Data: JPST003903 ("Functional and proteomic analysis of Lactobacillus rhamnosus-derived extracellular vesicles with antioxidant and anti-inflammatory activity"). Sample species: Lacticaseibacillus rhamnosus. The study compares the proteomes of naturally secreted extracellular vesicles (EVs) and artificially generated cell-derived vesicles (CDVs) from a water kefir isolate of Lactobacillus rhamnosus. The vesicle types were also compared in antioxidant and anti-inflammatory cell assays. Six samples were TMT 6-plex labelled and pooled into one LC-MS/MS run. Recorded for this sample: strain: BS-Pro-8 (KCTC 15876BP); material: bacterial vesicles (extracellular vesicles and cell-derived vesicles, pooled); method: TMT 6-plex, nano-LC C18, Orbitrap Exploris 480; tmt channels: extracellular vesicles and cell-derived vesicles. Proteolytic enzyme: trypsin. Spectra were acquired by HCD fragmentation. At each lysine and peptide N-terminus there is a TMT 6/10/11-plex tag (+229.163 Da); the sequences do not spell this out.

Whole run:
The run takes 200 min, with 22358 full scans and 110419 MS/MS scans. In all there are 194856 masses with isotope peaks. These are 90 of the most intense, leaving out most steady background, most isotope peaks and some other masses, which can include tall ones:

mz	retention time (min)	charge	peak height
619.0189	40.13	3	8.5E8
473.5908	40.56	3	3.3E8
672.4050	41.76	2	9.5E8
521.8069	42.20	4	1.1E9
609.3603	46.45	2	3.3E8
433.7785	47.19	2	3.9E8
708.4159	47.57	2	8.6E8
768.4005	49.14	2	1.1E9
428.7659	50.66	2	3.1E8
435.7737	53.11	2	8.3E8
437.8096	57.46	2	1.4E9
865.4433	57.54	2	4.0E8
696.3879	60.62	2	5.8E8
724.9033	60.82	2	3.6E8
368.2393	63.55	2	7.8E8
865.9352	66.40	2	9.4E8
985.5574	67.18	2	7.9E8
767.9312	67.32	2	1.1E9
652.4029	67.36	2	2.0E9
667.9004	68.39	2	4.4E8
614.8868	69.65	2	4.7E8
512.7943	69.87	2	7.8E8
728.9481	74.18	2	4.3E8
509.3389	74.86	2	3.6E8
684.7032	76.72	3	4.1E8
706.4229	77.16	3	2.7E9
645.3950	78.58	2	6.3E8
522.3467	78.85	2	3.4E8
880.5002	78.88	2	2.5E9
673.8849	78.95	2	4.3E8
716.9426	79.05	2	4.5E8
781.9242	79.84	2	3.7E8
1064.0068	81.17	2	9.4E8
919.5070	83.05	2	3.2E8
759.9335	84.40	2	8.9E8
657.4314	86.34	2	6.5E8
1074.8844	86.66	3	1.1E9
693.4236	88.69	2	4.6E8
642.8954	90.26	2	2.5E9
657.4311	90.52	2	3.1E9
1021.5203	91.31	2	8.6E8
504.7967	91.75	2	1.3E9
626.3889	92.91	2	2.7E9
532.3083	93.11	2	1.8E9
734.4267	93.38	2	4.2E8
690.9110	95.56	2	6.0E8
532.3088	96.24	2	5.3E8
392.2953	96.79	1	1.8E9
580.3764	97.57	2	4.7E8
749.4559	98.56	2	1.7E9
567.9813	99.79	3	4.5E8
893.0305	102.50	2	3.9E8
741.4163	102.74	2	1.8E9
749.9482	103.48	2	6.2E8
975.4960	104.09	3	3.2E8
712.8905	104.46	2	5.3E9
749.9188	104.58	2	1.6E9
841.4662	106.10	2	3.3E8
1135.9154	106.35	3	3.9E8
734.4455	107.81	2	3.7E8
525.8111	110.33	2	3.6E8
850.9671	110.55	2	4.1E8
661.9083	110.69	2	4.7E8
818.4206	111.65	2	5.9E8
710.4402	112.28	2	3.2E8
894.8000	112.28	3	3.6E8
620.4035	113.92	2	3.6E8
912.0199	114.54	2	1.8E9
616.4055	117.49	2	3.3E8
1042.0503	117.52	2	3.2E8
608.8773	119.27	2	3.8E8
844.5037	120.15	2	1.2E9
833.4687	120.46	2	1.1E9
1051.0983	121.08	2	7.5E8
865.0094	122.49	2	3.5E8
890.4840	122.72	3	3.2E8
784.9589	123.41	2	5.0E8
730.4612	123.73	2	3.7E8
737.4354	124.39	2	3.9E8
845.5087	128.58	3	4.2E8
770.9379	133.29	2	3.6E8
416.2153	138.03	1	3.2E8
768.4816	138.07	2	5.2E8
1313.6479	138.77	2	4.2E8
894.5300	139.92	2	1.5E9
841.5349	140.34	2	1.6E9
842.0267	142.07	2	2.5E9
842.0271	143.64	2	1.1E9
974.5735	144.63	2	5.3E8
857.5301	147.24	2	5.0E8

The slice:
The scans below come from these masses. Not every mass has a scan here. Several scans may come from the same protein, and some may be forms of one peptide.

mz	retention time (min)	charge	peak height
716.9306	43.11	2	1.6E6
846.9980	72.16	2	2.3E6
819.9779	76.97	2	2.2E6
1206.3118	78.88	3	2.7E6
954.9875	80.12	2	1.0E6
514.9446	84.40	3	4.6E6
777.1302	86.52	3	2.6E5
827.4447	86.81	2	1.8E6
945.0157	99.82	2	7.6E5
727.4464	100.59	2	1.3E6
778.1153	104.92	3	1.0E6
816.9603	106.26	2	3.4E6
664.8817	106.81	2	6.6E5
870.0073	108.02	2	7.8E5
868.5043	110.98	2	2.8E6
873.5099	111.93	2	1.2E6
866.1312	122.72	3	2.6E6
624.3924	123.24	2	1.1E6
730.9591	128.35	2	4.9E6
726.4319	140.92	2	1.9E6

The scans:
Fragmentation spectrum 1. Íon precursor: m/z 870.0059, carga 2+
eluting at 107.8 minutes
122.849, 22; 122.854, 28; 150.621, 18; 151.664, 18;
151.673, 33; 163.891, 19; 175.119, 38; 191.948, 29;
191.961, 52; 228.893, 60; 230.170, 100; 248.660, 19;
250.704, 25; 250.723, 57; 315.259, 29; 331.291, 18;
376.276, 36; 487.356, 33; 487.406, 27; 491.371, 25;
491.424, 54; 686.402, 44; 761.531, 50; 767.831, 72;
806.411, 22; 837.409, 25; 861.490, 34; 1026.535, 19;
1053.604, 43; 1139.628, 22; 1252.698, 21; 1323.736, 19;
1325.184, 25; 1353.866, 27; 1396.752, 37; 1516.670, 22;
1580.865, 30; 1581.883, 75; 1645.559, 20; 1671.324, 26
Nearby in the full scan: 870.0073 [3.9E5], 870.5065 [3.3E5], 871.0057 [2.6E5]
ID: LGGTQPENLIAIQR [near certain, 99%]
Protein: DUF368 domain-containing protein (BWR10_03685, A0AAX0K472)
Annotation:
122.849, 22 (?); 122.854, 28 (?); 150.621, 18 (?); 151.664, 18 (?);
151.673, 33 (?); 163.891, 19 (?); 175.119, 38 (y1); 191.948, 29 (?);
191.961, 52 (?); 228.893, 60 (?); 230.170, 100 (whole tag); 248.660, 19 (?);
250.704, 25 (?); 250.723, 57 (?); 315.259, 29 (a1); 331.291, 18 (?);
376.276, 36 (?); 487.356, 33 (?); 487.406, 27 (?); 491.371, 25 (?);
491.424, 54 (?); 686.402, 44 (b5); 761.531, 50 (?); 767.831, 72 (?);
806.411, 22 (?); 837.409, 25 (?); 861.490, 34 (precursor-NH3++); 1026.535, 19 (b8);
1053.604, 43 (y9); 1139.628, 22 (b9); 1252.698, 21 (b10); 1323.736, 19 (b11);
1325.184, 25 (?); 1353.866, 27 (?); 1396.752, 37 (y13); 1516.670, 22 (?);
1580.865, 30 (?); 1581.883, 75 (?); 1645.559, 20 (?); 1671.324, 26 (?)

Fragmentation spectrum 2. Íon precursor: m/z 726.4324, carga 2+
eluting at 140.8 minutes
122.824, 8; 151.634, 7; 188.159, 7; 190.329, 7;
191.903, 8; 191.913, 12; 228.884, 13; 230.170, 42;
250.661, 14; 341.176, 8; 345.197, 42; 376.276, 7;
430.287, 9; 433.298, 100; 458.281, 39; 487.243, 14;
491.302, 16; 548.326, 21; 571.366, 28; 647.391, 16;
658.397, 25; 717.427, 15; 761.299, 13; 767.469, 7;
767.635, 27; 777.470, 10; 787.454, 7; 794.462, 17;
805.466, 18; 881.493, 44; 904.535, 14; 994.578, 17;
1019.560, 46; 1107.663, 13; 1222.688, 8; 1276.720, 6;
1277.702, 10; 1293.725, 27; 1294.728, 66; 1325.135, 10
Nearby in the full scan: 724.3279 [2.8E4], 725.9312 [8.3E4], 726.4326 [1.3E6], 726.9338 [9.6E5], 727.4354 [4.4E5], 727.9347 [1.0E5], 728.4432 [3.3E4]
ID: DLLSFVDGK [near certain, 99%]
Protein: YhgE/Pip domain-containing protein (E6L36_04260, A0AB74IAM9)
Annotation:
122.824, 8 (?); 151.634, 7 (?); 188.159, 7 (?); 190.329, 7 (?);
191.903, 8 (?); 191.913, 12 (?); 228.884, 13 (?); 230.170, 42 (whole tag);
250.661, 14 (?); 341.176, 8 (?); 345.197, 42 (b1); 376.276, 7 (y1);
430.287, 9 (a2); 433.298, 100 (y2); 458.281, 39 (b2); 487.243, 14 (?);
491.302, 16 (?); 548.326, 21 (y3); 571.366, 28 (b3); 647.391, 16 (y4);
658.397, 25 (b4); 717.427, 15 (precursor-H2O++); 761.299, 13 (?); 767.469, 7 (?);
767.635, 27 (?); 777.470, 10 (a5); 787.454, 7 (b5-H2O); 794.462, 17 (y5);
805.466, 18 (b5); 881.493, 44 (y6); 904.535, 14 (b6); 994.578, 17 (y7);
1019.560, 46 (b7); 1107.663, 13 (y8); 1222.688, 8 (?); 1276.720, 6 (?);
1277.702, 10 (?); 1293.725, 27 (?); 1294.728, 66 (?); 1325.135, 10 (?)

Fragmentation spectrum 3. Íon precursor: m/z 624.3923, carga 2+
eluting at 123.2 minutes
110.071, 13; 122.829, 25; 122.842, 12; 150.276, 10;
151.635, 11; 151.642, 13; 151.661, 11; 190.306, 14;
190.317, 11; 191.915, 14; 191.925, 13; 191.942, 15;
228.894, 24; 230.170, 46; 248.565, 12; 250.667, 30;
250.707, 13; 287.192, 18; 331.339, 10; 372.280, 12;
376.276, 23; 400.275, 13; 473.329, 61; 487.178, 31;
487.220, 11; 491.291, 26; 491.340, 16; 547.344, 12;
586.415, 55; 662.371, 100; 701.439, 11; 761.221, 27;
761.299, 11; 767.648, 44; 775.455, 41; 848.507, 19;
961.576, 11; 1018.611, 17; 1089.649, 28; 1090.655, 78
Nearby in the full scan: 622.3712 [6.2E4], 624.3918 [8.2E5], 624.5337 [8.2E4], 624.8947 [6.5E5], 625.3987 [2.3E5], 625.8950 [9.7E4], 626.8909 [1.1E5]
ID: GLFDLPK [near certain, 99%]
Protein: ABC transporter permease (HWN39_12070, A0A7Y7QHG6)
Annotation:
110.071, 13 (?); 122.829, 25 (?); 122.842, 12 (?); 150.276, 10 (?);
151.635, 11 (?); 151.642, 13 (?); 151.661, 11 (?); 190.306, 14 (?);
190.317, 11 (?); 191.915, 14 (?); 191.925, 13 (?); 191.942, 15 (?);
228.894, 24 (?); 230.170, 46 (whole tag); 248.565, 12 (?); 250.667, 30 (?);
250.707, 13 (?); 287.192, 18 (b1); 331.339, 10 (?); 372.280, 12 (a2);
376.276, 23 (y1); 400.275, 13 (b2); 473.329, 61 (y2); 487.178, 31 (?);
487.220, 11 (?); 491.291, 26 (?); 491.340, 16 (?); 547.344, 12 (b3);
586.415, 55 (y3); 662.371, 100 (b4); 701.439, 11 (y4); 761.221, 27 (?);
761.299, 11 (?); 767.648, 44 (?); 775.455, 41 (b5); 848.507, 19 (y5);
961.576, 11 (?); 1018.611, 17 (?); 1089.649, 28 (?); 1090.655, 78 (?)

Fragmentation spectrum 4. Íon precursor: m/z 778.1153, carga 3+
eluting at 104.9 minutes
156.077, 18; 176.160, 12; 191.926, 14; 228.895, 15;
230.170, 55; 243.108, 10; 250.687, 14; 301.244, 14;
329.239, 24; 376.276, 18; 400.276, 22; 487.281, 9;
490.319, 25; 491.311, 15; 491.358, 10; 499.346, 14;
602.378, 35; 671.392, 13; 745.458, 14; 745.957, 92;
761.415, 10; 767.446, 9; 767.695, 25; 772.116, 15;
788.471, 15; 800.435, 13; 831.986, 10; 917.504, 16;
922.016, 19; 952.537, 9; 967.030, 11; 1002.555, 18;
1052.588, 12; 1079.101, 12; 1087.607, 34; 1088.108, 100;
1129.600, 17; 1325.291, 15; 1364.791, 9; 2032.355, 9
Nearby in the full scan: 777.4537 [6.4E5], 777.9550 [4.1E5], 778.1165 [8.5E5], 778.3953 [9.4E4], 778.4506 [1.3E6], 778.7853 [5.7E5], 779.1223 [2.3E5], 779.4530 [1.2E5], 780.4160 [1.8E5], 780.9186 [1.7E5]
ID: VAVGDELTDQLKDNK [near certain, 99%]
Protein: YhgE/Pip domain-containing protein (E6L36_04260, A0AB74IAM9)
Annotation:
156.077, 18 (?); 176.160, 12 (?); 191.926, 14 (?); 228.895, 15 (?);
230.170, 55 (whole tag); 243.108, 10 (?); 250.687, 14 (?); 301.244, 14 (a1);
329.239, 24 (b1); 376.276, 18 (y1); 400.276, 22 (b2); 487.281, 9 (?);
490.319, 25 (y2); 491.311, 15 (?); 491.358, 10 (?); 499.346, 14 (b3);
602.378, 35 (y6++); 671.392, 13 (b5); 745.458, 14 (?); 745.957, 92 (?);
761.415, 10 (?); 767.446, 9 (?); 767.695, 25 (?); 772.116, 15 (precursor-H2O+++);
788.471, 15 (?); 800.435, 13 (b6); 831.986, 10 (?); 917.504, 16 (y12++);
922.016, 19 (b13++); 952.537, 9 (?); 967.030, 11 (y13++); 1002.555, 18 (y14++);
1052.588, 12 (?); 1079.101, 12 (?); 1087.607, 34 (?); 1088.108, 100 (?);
1129.600, 17 (b9); 1325.291, 15 (?); 1364.791, 9 (?); 2032.355, 9 (?)

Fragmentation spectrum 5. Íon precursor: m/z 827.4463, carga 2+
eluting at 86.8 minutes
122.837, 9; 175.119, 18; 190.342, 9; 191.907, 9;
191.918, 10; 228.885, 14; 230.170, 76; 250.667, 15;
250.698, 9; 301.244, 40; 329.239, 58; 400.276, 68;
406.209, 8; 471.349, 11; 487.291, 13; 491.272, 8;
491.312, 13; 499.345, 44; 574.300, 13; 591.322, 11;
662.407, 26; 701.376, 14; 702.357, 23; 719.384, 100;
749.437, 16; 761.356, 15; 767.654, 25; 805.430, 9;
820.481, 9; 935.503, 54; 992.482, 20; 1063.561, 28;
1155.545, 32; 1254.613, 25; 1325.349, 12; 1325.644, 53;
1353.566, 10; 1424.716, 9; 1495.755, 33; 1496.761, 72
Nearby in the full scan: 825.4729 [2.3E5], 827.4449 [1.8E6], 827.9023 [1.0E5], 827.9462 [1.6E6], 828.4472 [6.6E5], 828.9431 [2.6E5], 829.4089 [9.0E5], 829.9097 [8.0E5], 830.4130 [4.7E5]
ID: VAVYSADQPATFR [near certain, 99%]
Protein: YhgE/Pip domain-containing protein (E6L36_04260, A0AB74IAM9)
Annotation:
122.837, 9 (?); 175.119, 18 (y1); 190.342, 9 (?); 191.907, 9 (?);
191.918, 10 (?); 228.885, 14 (?); 230.170, 76 (whole tag); 250.667, 15 (?);
250.698, 9 (?); 301.244, 40 (a1); 329.239, 58 (b1); 400.276, 68 (b2);
406.209, 8 (y3-NH3); 471.349, 11 (a3); 487.291, 13 (?); 491.272, 8 (?);
491.312, 13 (?); 499.345, 44 (b3); 574.300, 13 (y5-NH3); 591.322, 11 (y5);
662.407, 26 (b4); 701.376, 14 (y6-H2O); 702.357, 23 (y6-NH3); 719.384, 100 (y6);
749.437, 16 (b5); 761.356, 15 (?); 767.654, 25 (?); 805.430, 9 (?);
820.481, 9 (b6); 935.503, 54 (b7); 992.482, 20 (y9); 1063.561, 28 (b8);
1155.545, 32 (y10); 1254.613, 25 (y11); 1325.349, 12 (?); 1325.644, 53 (y12);
1353.566, 10 (?); 1424.716, 9 (?); 1495.755, 33 (?); 1496.761, 72 (?)

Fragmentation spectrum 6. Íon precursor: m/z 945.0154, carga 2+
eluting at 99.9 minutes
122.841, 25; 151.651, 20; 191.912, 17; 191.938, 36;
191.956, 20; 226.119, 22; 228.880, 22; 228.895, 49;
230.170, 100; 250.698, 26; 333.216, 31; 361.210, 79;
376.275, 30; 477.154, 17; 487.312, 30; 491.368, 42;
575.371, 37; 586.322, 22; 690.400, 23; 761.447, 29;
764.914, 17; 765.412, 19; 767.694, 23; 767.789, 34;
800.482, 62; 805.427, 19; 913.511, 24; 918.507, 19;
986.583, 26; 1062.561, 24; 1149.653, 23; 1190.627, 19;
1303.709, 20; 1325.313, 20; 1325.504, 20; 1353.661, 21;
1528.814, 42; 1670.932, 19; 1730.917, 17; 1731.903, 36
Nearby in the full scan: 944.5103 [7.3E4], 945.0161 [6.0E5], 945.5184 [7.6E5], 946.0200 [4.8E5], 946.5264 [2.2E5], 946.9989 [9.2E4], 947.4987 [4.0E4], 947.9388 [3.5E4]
ID: MPQLQSGLDDAQK [near certain, 99%]
Protein: YhgE/Pip domain-containing protein (E6L36_04260, A0AB74IAM9)
Annotation:
122.841, 25 (?); 151.651, 20 (?); 191.912, 17 (?); 191.938, 36 (?);
191.956, 20 (?); 226.119, 22 (?); 228.880, 22 (?); 228.895, 49 (?);
230.170, 100 (whole tag); 250.698, 26 (?); 333.216, 31 (a1); 361.210, 79 (b1);
376.275, 30 (y1); 477.154, 17 (?); 487.312, 30 (y2-NH3); 491.368, 42 (?);
575.371, 37 (y3); 586.322, 22 (b3); 690.400, 23 (y4); 761.447, 29 (?);
764.914, 17 (y12++); 765.412, 19 (y12++ isotope); 767.694, 23 (?); 767.789, 34 (?);
800.482, 62 (?); 805.427, 19 (y5); 913.511, 24 (?); 918.507, 19 (y6);
986.583, 26 (?); 1062.561, 24 (y8); 1149.653, 23 (?); 1190.627, 19 (y9);
1303.709, 20 (y10); 1325.313, 20 (?); 1325.504, 20 (?); 1353.661, 21 (?);
1528.814, 42 (y12); 1670.932, 19 (?); 1730.917, 17 (?); 1731.903, 36 (?)

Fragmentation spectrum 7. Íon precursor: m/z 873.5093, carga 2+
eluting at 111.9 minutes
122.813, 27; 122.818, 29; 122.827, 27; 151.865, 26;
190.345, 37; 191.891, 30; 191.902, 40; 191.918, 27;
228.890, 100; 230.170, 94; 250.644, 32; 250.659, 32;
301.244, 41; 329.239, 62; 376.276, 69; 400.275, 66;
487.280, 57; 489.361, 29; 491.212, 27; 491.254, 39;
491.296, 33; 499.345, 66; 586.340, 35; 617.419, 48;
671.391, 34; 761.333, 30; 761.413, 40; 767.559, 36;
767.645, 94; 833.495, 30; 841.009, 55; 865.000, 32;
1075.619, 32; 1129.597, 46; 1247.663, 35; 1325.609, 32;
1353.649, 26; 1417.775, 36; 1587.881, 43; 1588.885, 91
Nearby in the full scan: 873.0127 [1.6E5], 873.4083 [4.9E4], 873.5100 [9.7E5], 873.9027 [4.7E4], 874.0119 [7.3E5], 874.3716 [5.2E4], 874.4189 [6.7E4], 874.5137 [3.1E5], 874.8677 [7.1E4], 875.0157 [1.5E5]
Compared with scan 4, the neutral mass is about 586.32 Da lighter. Recurring here: that scan's b1, b2, b3, b5, b9 and y1.
ID: VAVGDELTDQLK [near certain, 99%]
Protein: YhgE/Pip domain-containing protein (E6L36_04260, A0AB74IAM9)
Annotation:
122.813, 27 (?); 122.818, 29 (?); 122.827, 27 (?); 151.865, 26 (?);
190.345, 37 (?); 191.891, 30 (?); 191.902, 40 (?); 191.918, 27 (?);
228.890, 100 (?); 230.170, 94 (whole tag); 250.644, 32 (?); 250.659, 32 (?);
301.244, 41 (a1); 329.239, 62 (b1); 376.276, 69 (y1); 400.275, 66 (b2);
487.280, 57 (?); 489.361, 29 (y2); 491.212, 27 (?); 491.254, 39 (?);
491.296, 33 (?); 499.345, 66 (b3); 586.340, 35 (?); 617.419, 48 (y3);
671.391, 34 (b5); 761.333, 30 (?); 761.413, 40 (?); 767.559, 36 (?);
767.645, 94 (?); 833.495, 30 (y5); 841.009, 55 (?); 865.000, 32 (precursor-NH3++);
1075.619, 32 (y7); 1129.597, 46 (b9); 1247.663, 35 (y9); 1325.609, 32 (?);
1353.649, 26 (?); 1417.775, 36 (y11); 1587.881, 43 (?); 1588.885, 91 (?)

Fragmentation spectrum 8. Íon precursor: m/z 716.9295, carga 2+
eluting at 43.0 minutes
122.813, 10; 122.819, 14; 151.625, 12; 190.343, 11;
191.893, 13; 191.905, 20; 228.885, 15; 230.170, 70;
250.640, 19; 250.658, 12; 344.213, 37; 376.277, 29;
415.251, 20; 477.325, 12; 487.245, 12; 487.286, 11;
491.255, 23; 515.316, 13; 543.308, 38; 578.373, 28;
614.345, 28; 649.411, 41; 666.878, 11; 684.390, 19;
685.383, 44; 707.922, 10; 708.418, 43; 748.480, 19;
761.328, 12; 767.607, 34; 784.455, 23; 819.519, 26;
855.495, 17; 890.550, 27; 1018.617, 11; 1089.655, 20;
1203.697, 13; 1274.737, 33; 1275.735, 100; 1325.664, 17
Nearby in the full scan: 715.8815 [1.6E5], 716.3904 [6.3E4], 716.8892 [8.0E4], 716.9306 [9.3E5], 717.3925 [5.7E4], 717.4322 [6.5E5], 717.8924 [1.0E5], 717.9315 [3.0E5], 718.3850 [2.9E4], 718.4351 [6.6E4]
ID: NAQAAVATTK [near certain, 99%]
Protein: YhgE/Pip domain-containing protein (E6L36_04260, A0AB74IAM9)
Annotation:
122.813, 10 (?); 122.819, 14 (?); 151.625, 12 (?); 190.343, 11 (?);
191.893, 13 (?); 191.905, 20 (?); 228.885, 15 (?); 230.170, 70 (whole tag);
250.640, 19 (?); 250.658, 12 (?); 344.213, 37 (b1); 376.277, 29 (y1);
415.251, 20 (b2); 477.325, 12 (y2); 487.245, 12 (?); 487.286, 11 (?);
491.255, 23 (?); 515.316, 13 (a3); 543.308, 38 (b3); 578.373, 28 (y3);
614.345, 28 (b4); 649.411, 41 (y4); 666.878, 11 (?); 684.390, 19 (?);
685.383, 44 (b5); 707.922, 10 (precursor-H2O++); 708.418, 43 (precursor-NH3++); 748.480, 19 (y5);
761.328, 12 (?); 767.607, 34 (?); 784.455, 23 (b6); 819.519, 26 (y6);
855.495, 17 (b7); 890.550, 27 (y7); 1018.617, 11 (y8); 1089.655, 20 (y9);
1203.697, 13 (?); 1274.737, 33 (?); 1275.735, 100 (?); 1325.664, 17 (?)

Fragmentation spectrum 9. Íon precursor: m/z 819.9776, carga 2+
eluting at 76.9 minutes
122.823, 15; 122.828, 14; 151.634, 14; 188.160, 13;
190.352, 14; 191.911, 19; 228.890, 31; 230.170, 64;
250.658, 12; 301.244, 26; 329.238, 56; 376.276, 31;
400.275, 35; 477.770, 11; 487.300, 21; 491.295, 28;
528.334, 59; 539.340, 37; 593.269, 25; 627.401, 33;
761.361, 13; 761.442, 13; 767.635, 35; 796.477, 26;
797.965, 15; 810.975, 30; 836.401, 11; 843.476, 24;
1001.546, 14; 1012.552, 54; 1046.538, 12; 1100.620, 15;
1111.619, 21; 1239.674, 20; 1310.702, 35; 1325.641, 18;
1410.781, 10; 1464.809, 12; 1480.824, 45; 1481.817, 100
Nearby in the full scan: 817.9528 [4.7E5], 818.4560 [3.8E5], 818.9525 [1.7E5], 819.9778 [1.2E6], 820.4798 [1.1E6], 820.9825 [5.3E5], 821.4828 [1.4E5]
ID: VAQVSEGTVYK [near certain, 99%]
Protein: TetR/AcrR family transcriptional regulator (E6L36_09995, A0A508Z0P4)
Annotation:
122.823, 15 (?); 122.828, 14 (?); 151.634, 14 (?); 188.160, 13 (?);
190.352, 14 (?); 191.911, 19 (?); 228.890, 31 (?); 230.170, 64 (whole tag);
250.658, 12 (?); 301.244, 26 (a1); 329.238, 56 (b1); 376.276, 31 (y1);
400.275, 35 (b2); 477.770, 11 (?); 487.300, 21 (?); 491.295, 28 (?);
528.334, 59 (b3); 539.340, 37 (y2); 593.269, 25 (?); 627.401, 33 (b4);
761.361, 13 (?); 761.442, 13 (?); 767.635, 35 (?); 796.477, 26 (y5);
797.965, 15 (?); 810.975, 30 (precursor-H2O++); 836.401, 11 (?); 843.476, 24 (b6);
1001.546, 14 (b8); 1012.552, 54 (y7); 1046.538, 12 (?); 1100.620, 15 (b9);
1111.619, 21 (y8); 1239.674, 20 (y9); 1310.702, 35 (?); 1325.641, 18 (?);
1410.781, 10 (?); 1464.809, 12 (?); 1480.824, 45 (?); 1481.817, 100 (?)

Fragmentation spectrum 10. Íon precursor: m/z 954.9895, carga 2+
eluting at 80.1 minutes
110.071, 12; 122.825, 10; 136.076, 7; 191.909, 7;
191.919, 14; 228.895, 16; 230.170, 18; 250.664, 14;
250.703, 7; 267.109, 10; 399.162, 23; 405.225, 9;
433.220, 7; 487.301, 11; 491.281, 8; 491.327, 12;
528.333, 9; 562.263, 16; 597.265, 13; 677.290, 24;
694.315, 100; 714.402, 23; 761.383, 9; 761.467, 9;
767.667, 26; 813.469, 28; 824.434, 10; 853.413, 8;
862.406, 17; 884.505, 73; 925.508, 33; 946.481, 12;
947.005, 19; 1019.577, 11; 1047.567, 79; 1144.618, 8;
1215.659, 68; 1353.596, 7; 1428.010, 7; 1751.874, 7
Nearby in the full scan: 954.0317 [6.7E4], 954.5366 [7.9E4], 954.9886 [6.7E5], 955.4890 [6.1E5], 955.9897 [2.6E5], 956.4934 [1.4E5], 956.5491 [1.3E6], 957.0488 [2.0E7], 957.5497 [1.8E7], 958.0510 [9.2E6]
ID: GLQGEVAYPAPPTHEN [near certain, 99%]
Protein: TetR/AcrR family transcriptional regulator (E6L36_09995, A0A508Z0P4)
Annotation:
110.071, 12 (immonium H); 122.825, 10 (?); 136.076, 7 (immonium Y); 191.909, 7 (?);
191.919, 14 (?); 228.895, 16 (?); 230.170, 18 (whole tag); 250.664, 14 (?);
250.703, 7 (?); 267.109, 10 (int(HE)); 399.162, 23 (y3); 405.225, 9 (?);
433.220, 7 (int(PPTH)); 487.301, 11 (?); 491.281, 8 (?); 491.327, 12 (?);
528.333, 9 (b3); 562.263, 16 (int(PPTHE)); 597.265, 13 (y5); 677.290, 24 (y6-NH3);
694.315, 100 (y6); 714.402, 23 (b5); 761.383, 9 (?); 761.467, 9 (?);
767.667, 26 (?); 813.469, 28 (b6); 824.434, 10 (b14++); 853.413, 8 (?);
862.406, 17 (y8); 884.505, 73 (b7); 925.508, 33 (?); 946.481, 12 (precursor-NH3++);
947.005, 19 (?); 1019.577, 11 (a8); 1047.567, 79 (b8); 1144.618, 8 (b9);
1215.659, 68 (b10); 1353.596, 7 (?); 1428.010, 7 (?); 1751.874, 7 (?)

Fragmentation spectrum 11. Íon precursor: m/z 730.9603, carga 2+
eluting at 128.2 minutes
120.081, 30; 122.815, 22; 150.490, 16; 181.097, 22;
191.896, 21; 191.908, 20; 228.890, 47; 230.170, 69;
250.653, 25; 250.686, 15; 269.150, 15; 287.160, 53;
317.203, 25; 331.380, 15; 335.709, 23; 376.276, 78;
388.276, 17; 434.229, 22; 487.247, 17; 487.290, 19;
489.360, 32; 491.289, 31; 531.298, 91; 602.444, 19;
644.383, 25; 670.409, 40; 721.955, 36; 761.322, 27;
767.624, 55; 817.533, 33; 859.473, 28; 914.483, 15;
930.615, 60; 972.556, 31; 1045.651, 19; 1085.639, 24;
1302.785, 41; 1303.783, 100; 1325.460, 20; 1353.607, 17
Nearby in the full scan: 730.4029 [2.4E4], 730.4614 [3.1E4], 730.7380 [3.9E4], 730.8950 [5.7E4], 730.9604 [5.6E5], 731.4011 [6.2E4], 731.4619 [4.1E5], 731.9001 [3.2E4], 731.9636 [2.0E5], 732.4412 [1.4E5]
ID: SVDLSQLIK [near certain, 99%]
Protein: YhgE/Pip domain-containing protein (E6L36_04260, A0AB74IAM9)
Annotation:
120.081, 30 (?); 122.815, 22 (?); 150.490, 16 (?); 181.097, 22 (?);
191.896, 21 (?); 191.908, 20 (?); 228.890, 47 (?); 230.170, 69 (whole tag);
250.653, 25 (?); 250.686, 15 (?); 269.150, 15 (?); 287.160, 53 (?);
317.203, 25 (b1); 331.380, 15 (?); 335.709, 23 (?); 376.276, 78 (y1);
388.276, 17 (a2); 434.229, 22 (?); 487.247, 17 (?); 487.290, 19 (?);
489.360, 32 (y2); 491.289, 31 (?); 531.298, 91 (b3); 602.444, 19 (y3);
644.383, 25 (b4); 670.409, 40 (?); 721.955, 36 (precursor-H2O++); 761.322, 27 (?);
767.624, 55 (?); 817.533, 33 (y5); 859.473, 28 (b6); 914.483, 15 (?);
930.615, 60 (y6); 972.556, 31 (b7); 1045.651, 19 (y7); 1085.639, 24 (b8);
1302.785, 41 (?); 1303.783, 100 (?); 1325.460, 20 (?); 1353.607, 17 (?)

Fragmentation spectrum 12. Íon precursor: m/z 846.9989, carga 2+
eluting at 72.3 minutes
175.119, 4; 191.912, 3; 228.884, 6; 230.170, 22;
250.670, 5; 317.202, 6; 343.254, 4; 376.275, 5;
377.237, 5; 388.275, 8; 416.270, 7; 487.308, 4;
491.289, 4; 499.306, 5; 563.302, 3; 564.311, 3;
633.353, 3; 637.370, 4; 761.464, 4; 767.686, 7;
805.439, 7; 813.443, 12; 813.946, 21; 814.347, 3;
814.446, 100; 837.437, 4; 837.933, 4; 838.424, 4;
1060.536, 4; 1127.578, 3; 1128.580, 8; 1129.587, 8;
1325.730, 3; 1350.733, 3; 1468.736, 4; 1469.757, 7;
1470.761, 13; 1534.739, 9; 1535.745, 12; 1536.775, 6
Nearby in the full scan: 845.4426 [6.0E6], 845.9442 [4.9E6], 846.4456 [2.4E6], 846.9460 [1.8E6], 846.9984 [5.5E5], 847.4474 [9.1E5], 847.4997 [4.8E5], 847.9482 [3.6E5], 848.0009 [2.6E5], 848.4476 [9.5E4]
ID: ITSTGATTLQNK [toss-up, 60%]
Protein: YhgE/Pip domain-containing protein (E6L36_04260, A0AB74IAM9), if the peptide is right
Annotation:
175.119, 4 (?); 191.912, 3 (?); 228.884, 6 (?); 230.170, 22 (whole tag);
250.670, 5 (?); 317.202, 6 (?); 343.254, 4 (b1); 376.275, 5 (y1);
377.237, 5 (?); 388.275, 8 (?); 416.270, 7 (?); 487.308, 4 (?);
491.289, 4 (?); 499.306, 5 (?); 563.302, 3 (?); 564.311, 3 (?);
633.353, 3 (?); 637.370, 4 (?); 761.464, 4 (?); 767.686, 7 (?);
805.439, 7 (?); 813.443, 12 (?); 813.946, 21 (?); 814.347, 3 (?);
814.446, 100 (?); 837.437, 4 (?); 837.933, 4 (?); 838.424, 4 (?);
1060.536, 4 (?); 1127.578, 3 (?); 1128.580, 8 (?); 1129.587, 8 (?);
1325.730, 3 (?); 1350.733, 3 (y11); 1468.736, 4 (?); 1469.757, 7 (?);
1470.761, 13 (?); 1534.739, 9 (?); 1535.745, 12 (?); 1536.775, 6 (?)

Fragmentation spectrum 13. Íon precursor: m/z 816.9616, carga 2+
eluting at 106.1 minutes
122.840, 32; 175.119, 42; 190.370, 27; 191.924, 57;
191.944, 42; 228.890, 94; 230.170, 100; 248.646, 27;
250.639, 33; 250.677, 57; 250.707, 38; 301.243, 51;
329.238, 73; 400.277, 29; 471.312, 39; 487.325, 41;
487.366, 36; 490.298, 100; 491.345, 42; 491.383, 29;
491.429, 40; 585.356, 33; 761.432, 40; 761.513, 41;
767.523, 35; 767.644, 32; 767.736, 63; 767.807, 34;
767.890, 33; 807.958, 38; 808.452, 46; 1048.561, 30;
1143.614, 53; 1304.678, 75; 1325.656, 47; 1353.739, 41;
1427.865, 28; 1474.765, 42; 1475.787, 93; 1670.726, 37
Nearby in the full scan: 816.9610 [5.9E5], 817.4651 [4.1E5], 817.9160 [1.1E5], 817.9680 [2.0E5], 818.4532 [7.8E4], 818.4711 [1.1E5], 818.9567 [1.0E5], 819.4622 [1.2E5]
ID: VAANATSLADTLTR [very likely, 90%]
Protein: YhgE/Pip domain-containing protein (E6L36_04260, A0AB74IAM9)
Annotation:
122.840, 32 (?); 175.119, 42 (y1); 190.370, 27 (?); 191.924, 57 (?);
191.944, 42 (?); 228.890, 94 (?); 230.170, 100 (whole tag); 248.646, 27 (?);
250.639, 33 (?); 250.677, 57 (?); 250.707, 38 (?); 301.243, 51 (a1);
329.238, 73 (b1); 400.277, 29 (b2); 471.312, 39 (b3); 487.325, 41 (?);
487.366, 36 (?); 490.298, 100 (y4); 491.345, 42 (?); 491.383, 29 (?);
491.429, 40 (?); 585.356, 33 (b4); 761.432, 40 (?); 761.513, 41 (?);
767.523, 35 (?); 767.644, 32 (?); 767.736, 63 (?); 767.807, 34 (?);
767.890, 33 (?); 807.958, 38 (precursor-H2O++); 808.452, 46 (precursor-NH3++); 1048.561, 30 (y10);
1143.614, 53 (b10); 1304.678, 75 (y13); 1325.656, 47 (?); 1353.739, 41 (?);
1427.865, 28 (?); 1474.765, 42 (?); 1475.787, 93 (?); 1670.726, 37 (?)

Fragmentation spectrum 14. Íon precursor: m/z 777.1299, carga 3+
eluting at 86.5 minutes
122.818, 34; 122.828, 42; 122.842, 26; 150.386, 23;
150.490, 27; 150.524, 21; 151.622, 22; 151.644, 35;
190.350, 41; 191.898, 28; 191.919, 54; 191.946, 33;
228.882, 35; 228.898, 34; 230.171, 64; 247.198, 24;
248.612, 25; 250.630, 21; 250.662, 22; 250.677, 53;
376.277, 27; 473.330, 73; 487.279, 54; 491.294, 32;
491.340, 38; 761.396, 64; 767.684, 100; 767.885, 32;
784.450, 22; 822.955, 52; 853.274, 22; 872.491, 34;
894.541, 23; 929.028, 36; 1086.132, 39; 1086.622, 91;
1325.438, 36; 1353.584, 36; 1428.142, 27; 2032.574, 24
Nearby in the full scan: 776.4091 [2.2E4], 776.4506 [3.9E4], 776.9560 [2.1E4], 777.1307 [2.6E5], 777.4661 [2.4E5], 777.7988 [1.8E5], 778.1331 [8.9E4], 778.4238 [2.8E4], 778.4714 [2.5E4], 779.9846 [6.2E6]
ID: NAQAAVATTKDDVIPK [likely, 70%]
Protein: YhgE/Pip domain-containing protein (E6L36_04260, A0AB74IAM9), if the peptide is right
Annotation:
122.818, 34 (?); 122.828, 42 (?); 122.842, 26 (?); 150.386, 23 (?);
150.490, 27 (?); 150.524, 21 (?); 151.622, 22 (?); 151.644, 35 (?);
190.350, 41 (?); 191.898, 28 (?); 191.919, 54 (?); 191.946, 33 (?);
228.882, 35 (?); 228.898, 34 (?); 230.171, 64 (whole tag); 247.198, 24 (?);
248.612, 25 (?); 250.630, 21 (?); 250.662, 22 (?); 250.677, 53 (?);
376.277, 27 (y1); 473.330, 73 (y2); 487.279, 54 (?); 491.294, 32 (?);
491.340, 38 (?); 761.396, 64 (?); 767.684, 100 (?); 767.885, 32 (?);
784.450, 22 (b6); 822.955, 52 (b12++); 853.274, 22 (?); 872.491, 34 (b13++);
894.541, 23 (?); 929.028, 36 (b14++); 1086.132, 39 (?); 1086.622, 91 (?);
1325.438, 36 (?); 1353.584, 36 (?); 1428.142, 27 (?); 2032.574, 24 (?)

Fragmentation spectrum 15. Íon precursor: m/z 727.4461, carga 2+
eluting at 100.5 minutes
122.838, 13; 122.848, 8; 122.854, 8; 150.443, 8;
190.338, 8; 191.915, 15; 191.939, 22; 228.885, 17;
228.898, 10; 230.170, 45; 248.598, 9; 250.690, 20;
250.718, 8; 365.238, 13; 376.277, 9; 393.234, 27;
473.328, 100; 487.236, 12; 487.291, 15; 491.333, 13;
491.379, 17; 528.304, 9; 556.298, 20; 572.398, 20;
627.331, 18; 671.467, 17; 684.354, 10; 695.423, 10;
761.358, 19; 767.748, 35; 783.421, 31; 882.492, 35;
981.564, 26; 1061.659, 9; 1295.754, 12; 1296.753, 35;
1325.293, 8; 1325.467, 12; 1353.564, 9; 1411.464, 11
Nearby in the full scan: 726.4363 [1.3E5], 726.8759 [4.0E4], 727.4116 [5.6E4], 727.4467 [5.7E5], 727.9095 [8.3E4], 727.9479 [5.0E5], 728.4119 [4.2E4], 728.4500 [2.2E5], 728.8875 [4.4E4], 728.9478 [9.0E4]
ID: YYAGVVVPK [near certain, 99%]
Protein: YhgE/Pip domain-containing protein (E6L36_04260, A0AB74IAM9)
Annotation:
122.838, 13 (?); 122.848, 8 (?); 122.854, 8 (?); 150.443, 8 (?);
190.338, 8 (?); 191.915, 15 (?); 191.939, 22 (?); 228.885, 17 (?);
228.898, 10 (?); 230.170, 45 (whole tag); 248.598, 9 (?); 250.690, 20 (?);
250.718, 8 (?); 365.238, 13 (a1); 376.277, 9 (y1); 393.234, 27 (b1);
473.328, 100 (y2); 487.236, 12 (?); 487.291, 15 (?); 491.333, 13 (?);
491.379, 17 (?); 528.304, 9 (a2); 556.298, 20 (b2); 572.398, 20 (y3);
627.331, 18 (b3); 671.467, 17 (y4); 684.354, 10 (b4); 695.423, 10 (?);
761.358, 19 (?); 767.748, 35 (?); 783.421, 31 (b5); 882.492, 35 (b6);
981.564, 26 (b7); 1061.659, 9 (y8); 1295.754, 12 (?); 1296.753, 35 (?);
1325.293, 8 (?); 1325.467, 12 (?); 1353.564, 9 (?); 1411.464, 11 (?)

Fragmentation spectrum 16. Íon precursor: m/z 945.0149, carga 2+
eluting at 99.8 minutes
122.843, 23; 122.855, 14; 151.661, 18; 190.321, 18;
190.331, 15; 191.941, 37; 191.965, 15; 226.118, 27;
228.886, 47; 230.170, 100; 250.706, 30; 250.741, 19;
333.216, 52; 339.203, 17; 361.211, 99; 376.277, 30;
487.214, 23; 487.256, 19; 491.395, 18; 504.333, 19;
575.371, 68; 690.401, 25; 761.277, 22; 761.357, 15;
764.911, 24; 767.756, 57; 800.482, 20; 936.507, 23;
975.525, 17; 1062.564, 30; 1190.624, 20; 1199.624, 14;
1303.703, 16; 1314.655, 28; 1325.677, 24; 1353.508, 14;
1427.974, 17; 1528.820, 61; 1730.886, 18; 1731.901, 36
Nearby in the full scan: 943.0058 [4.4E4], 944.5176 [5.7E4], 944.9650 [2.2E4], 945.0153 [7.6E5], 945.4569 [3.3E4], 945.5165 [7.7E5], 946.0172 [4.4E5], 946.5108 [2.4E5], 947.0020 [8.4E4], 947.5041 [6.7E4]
The same precursor as scan 6 and at about the same time. Shared peaks include that scan's y1, y3, y4, y8, y9, y10, y12 and y12++.
ID: MPQLQSGLDDAQK [near certain, 99%]
Protein: YhgE/Pip domain-containing protein (E6L36_04260, A0AB74IAM9)
Annotation:
122.843, 23 (?); 122.855, 14 (?); 151.661, 18 (?); 190.321, 18 (?);
190.331, 15 (?); 191.941, 37 (?); 191.965, 15 (?); 226.118, 27 (int(PQ));
228.886, 47 (?); 230.170, 100 (whole tag); 250.706, 30 (?); 250.741, 19 (?);
333.216, 52 (a1); 339.203, 17 (int(PQL)); 361.211, 99 (b1); 376.277, 30 (y1);
487.214, 23 (?); 487.256, 19 (?); 491.395, 18 (?); 504.333, 19 (y2);
575.371, 68 (y3); 690.401, 25 (y4); 761.277, 22 (?); 761.357, 15 (?);
764.911, 24 (y12++); 767.756, 57 (?); 800.482, 20 (?); 936.507, 23 (precursor-NH3++);
975.525, 17 (y7); 1062.564, 30 (y8); 1190.624, 20 (y9); 1199.624, 14 (b9);
1303.703, 16 (y10); 1314.655, 28 (b10); 1325.677, 24 (?); 1353.508, 14 (?);
1427.974, 17 (?); 1528.820, 61 (y12); 1730.886, 18 (?); 1731.901, 36 (?)

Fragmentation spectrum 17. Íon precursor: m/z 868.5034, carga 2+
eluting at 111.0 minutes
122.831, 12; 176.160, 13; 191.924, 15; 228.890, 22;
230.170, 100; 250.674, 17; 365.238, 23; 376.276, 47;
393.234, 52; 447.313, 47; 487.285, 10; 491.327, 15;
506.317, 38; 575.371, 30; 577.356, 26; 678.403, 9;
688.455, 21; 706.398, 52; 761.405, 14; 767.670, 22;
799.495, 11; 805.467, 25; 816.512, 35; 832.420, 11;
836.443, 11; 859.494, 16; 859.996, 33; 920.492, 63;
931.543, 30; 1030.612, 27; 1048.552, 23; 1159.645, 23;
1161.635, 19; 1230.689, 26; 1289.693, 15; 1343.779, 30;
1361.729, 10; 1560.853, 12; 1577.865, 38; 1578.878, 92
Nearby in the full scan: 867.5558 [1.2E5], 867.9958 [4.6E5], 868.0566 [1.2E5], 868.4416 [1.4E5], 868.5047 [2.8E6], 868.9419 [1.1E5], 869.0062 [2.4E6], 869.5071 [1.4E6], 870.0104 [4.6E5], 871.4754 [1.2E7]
ID: YLAEVDQLQAK [near certain, 99%]
Protein: YhgE/Pip domain-containing protein (E6L36_04260, A0AB74IAM9)
Annotation:
122.831, 12 (?); 176.160, 13 (?); 191.924, 15 (?); 228.890, 22 (?);
230.170, 100 (whole tag); 250.674, 17 (?); 365.238, 23 (a1); 376.276, 47 (y1);
393.234, 52 (b1); 447.313, 47 (y2); 487.285, 10 (?); 491.327, 15 (?);
506.317, 38 (b2); 575.371, 30 (y3); 577.356, 26 (b3); 678.403, 9 (a4);
688.455, 21 (y4); 706.398, 52 (b4); 761.405, 14 (?); 767.670, 22 (?);
799.495, 11 (y5-NH3); 805.467, 25 (b5); 816.512, 35 (y5); 832.420, 11 (?);
836.443, 11 (?); 859.494, 16 (precursor-H2O++); 859.996, 33 (precursor-NH3++); 920.492, 63 (b6);
931.543, 30 (y6); 1030.612, 27 (y7); 1048.552, 23 (b7); 1159.645, 23 (y8);
1161.635, 19 (b8); 1230.689, 26 (y9); 1289.693, 15 (b9); 1343.779, 30 (y10);
1361.729, 10 (?); 1560.853, 12 (?); 1577.865, 38 (?); 1578.878, 92 (?)

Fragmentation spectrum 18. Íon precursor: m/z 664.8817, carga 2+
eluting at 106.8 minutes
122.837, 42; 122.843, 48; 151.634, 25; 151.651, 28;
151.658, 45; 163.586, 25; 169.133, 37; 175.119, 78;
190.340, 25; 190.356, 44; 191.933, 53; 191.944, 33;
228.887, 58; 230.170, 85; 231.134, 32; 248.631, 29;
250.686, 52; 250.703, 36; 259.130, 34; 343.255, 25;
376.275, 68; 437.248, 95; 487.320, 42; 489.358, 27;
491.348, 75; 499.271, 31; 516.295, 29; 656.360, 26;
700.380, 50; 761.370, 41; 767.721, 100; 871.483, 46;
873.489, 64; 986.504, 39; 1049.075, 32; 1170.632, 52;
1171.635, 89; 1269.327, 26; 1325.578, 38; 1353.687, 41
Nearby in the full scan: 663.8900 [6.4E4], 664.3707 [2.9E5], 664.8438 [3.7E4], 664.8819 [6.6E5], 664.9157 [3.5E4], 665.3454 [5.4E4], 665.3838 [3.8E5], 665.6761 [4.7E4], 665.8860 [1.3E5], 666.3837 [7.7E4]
ID: LDQNLPMIR [very likely, 85%]
Protein: YhgE/Pip domain-containing protein (E6L36_04260, A0AB74IAM9)
Annotation:
122.837, 42 (?); 122.843, 48 (?); 151.634, 25 (?); 151.651, 28 (?);
151.658, 45 (?); 163.586, 25 (?); 169.133, 37 (?); 175.119, 78 (y1);
190.340, 25 (?); 190.356, 44 (?); 191.933, 53 (?); 191.944, 33 (?);
228.887, 58 (?); 230.170, 85 (whole tag); 231.134, 32 (?); 248.631, 29 (?);
250.686, 52 (?); 250.703, 36 (?); 259.130, 34 (?); 343.255, 25 (b1);
376.275, 68 (?); 437.248, 95 (?); 487.320, 42 (?); 489.358, 27 (?);
491.348, 75 (?); 499.271, 31 (y4-NH3); 516.295, 29 (y4); 656.360, 26 (precursor-NH3++);
700.380, 50 (b4); 761.370, 41 (?); 767.721, 100 (?); 871.483, 46 (y7);
873.489, 64 (?); 986.504, 39 (y8); 1049.075, 32 (?); 1170.632, 52 (?);
1171.635, 89 (?); 1269.327, 26 (?); 1325.578, 38 (?); 1353.687, 41 (?)

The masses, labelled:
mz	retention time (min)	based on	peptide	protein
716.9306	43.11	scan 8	NAQAAVATTK	YhgE/Pip domain-containing protein (A0AB74IAM9)
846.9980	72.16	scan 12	ITSTGATTLQNK (uncertain)	YhgE/Pip domain-containing protein (A0AB74IAM9), if the peptide is right
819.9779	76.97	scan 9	VAQVSEGTVYK	TetR/AcrR family transcriptional regulator (A0A508Z0P4)
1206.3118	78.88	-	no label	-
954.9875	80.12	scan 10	GLQGEVAYPAPPTHEN	TetR/AcrR family transcriptional regulator (A0A508Z0P4)
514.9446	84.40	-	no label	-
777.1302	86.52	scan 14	NAQAAVATTKDDVIPK (uncertain)	YhgE/Pip domain-containing protein (A0AB74IAM9), if the peptide is right
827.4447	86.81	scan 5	VAVYSADQPATFR	YhgE/Pip domain-containing protein (A0AB74IAM9)
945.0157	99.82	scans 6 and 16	MPQLQSGLDDAQK	YhgE/Pip domain-containing protein (A0AB74IAM9)
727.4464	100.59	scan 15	YYAGVVVPK	YhgE/Pip domain-containing protein (A0AB74IAM9)
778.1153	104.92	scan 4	VAVGDELTDQLKDNK	YhgE/Pip domain-containing protein (A0AB74IAM9)
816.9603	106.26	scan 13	VAANATSLADTLTR	YhgE/Pip domain-containing protein (A0AB74IAM9)
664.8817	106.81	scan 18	LDQNLPMIR	YhgE/Pip domain-containing protein (A0AB74IAM9)
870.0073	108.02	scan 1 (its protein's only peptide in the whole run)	LGGTQPENLIAIQR	DUF368 domain-containing protein (A0AAX0K472) (rests on one peptide)
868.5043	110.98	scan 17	YLAEVDQLQAK	YhgE/Pip domain-containing protein (A0AB74IAM9)
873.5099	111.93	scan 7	VAVGDELTDQLK	YhgE/Pip domain-containing protein (A0AB74IAM9)
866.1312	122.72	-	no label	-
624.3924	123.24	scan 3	GLFDLPK	ABC transporter permease (A0A7Y7QHG6)
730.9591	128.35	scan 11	SVDLSQLIK	YhgE/Pip domain-containing protein (A0AB74IAM9)
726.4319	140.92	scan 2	DLLSFVDGK	YhgE/Pip domain-containing protein (A0AB74IAM9)

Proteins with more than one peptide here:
- Scans 2, 4, 5, 6, 7, 8, 11, 13, 15, 16, 17 and 18: 11 peptides of YhgE/Pip domain-containing protein (E6L36_04260, A0AB74IAM9). These scans cover residues 55-67, 71-85, 107-115, 120-128, 184-192, 211-221, 327-336, 409-422, 630-642 and 668-676 of its 910 residues. Scans 12 and 14 may belong here too.
- Scans 9 and 10: 2 peptides of TetR/AcrR family transcriptional regulator (E6L36_09995, A0A508Z0P4). These scans cover residues 50-60 and 211-226 of its 226 residues.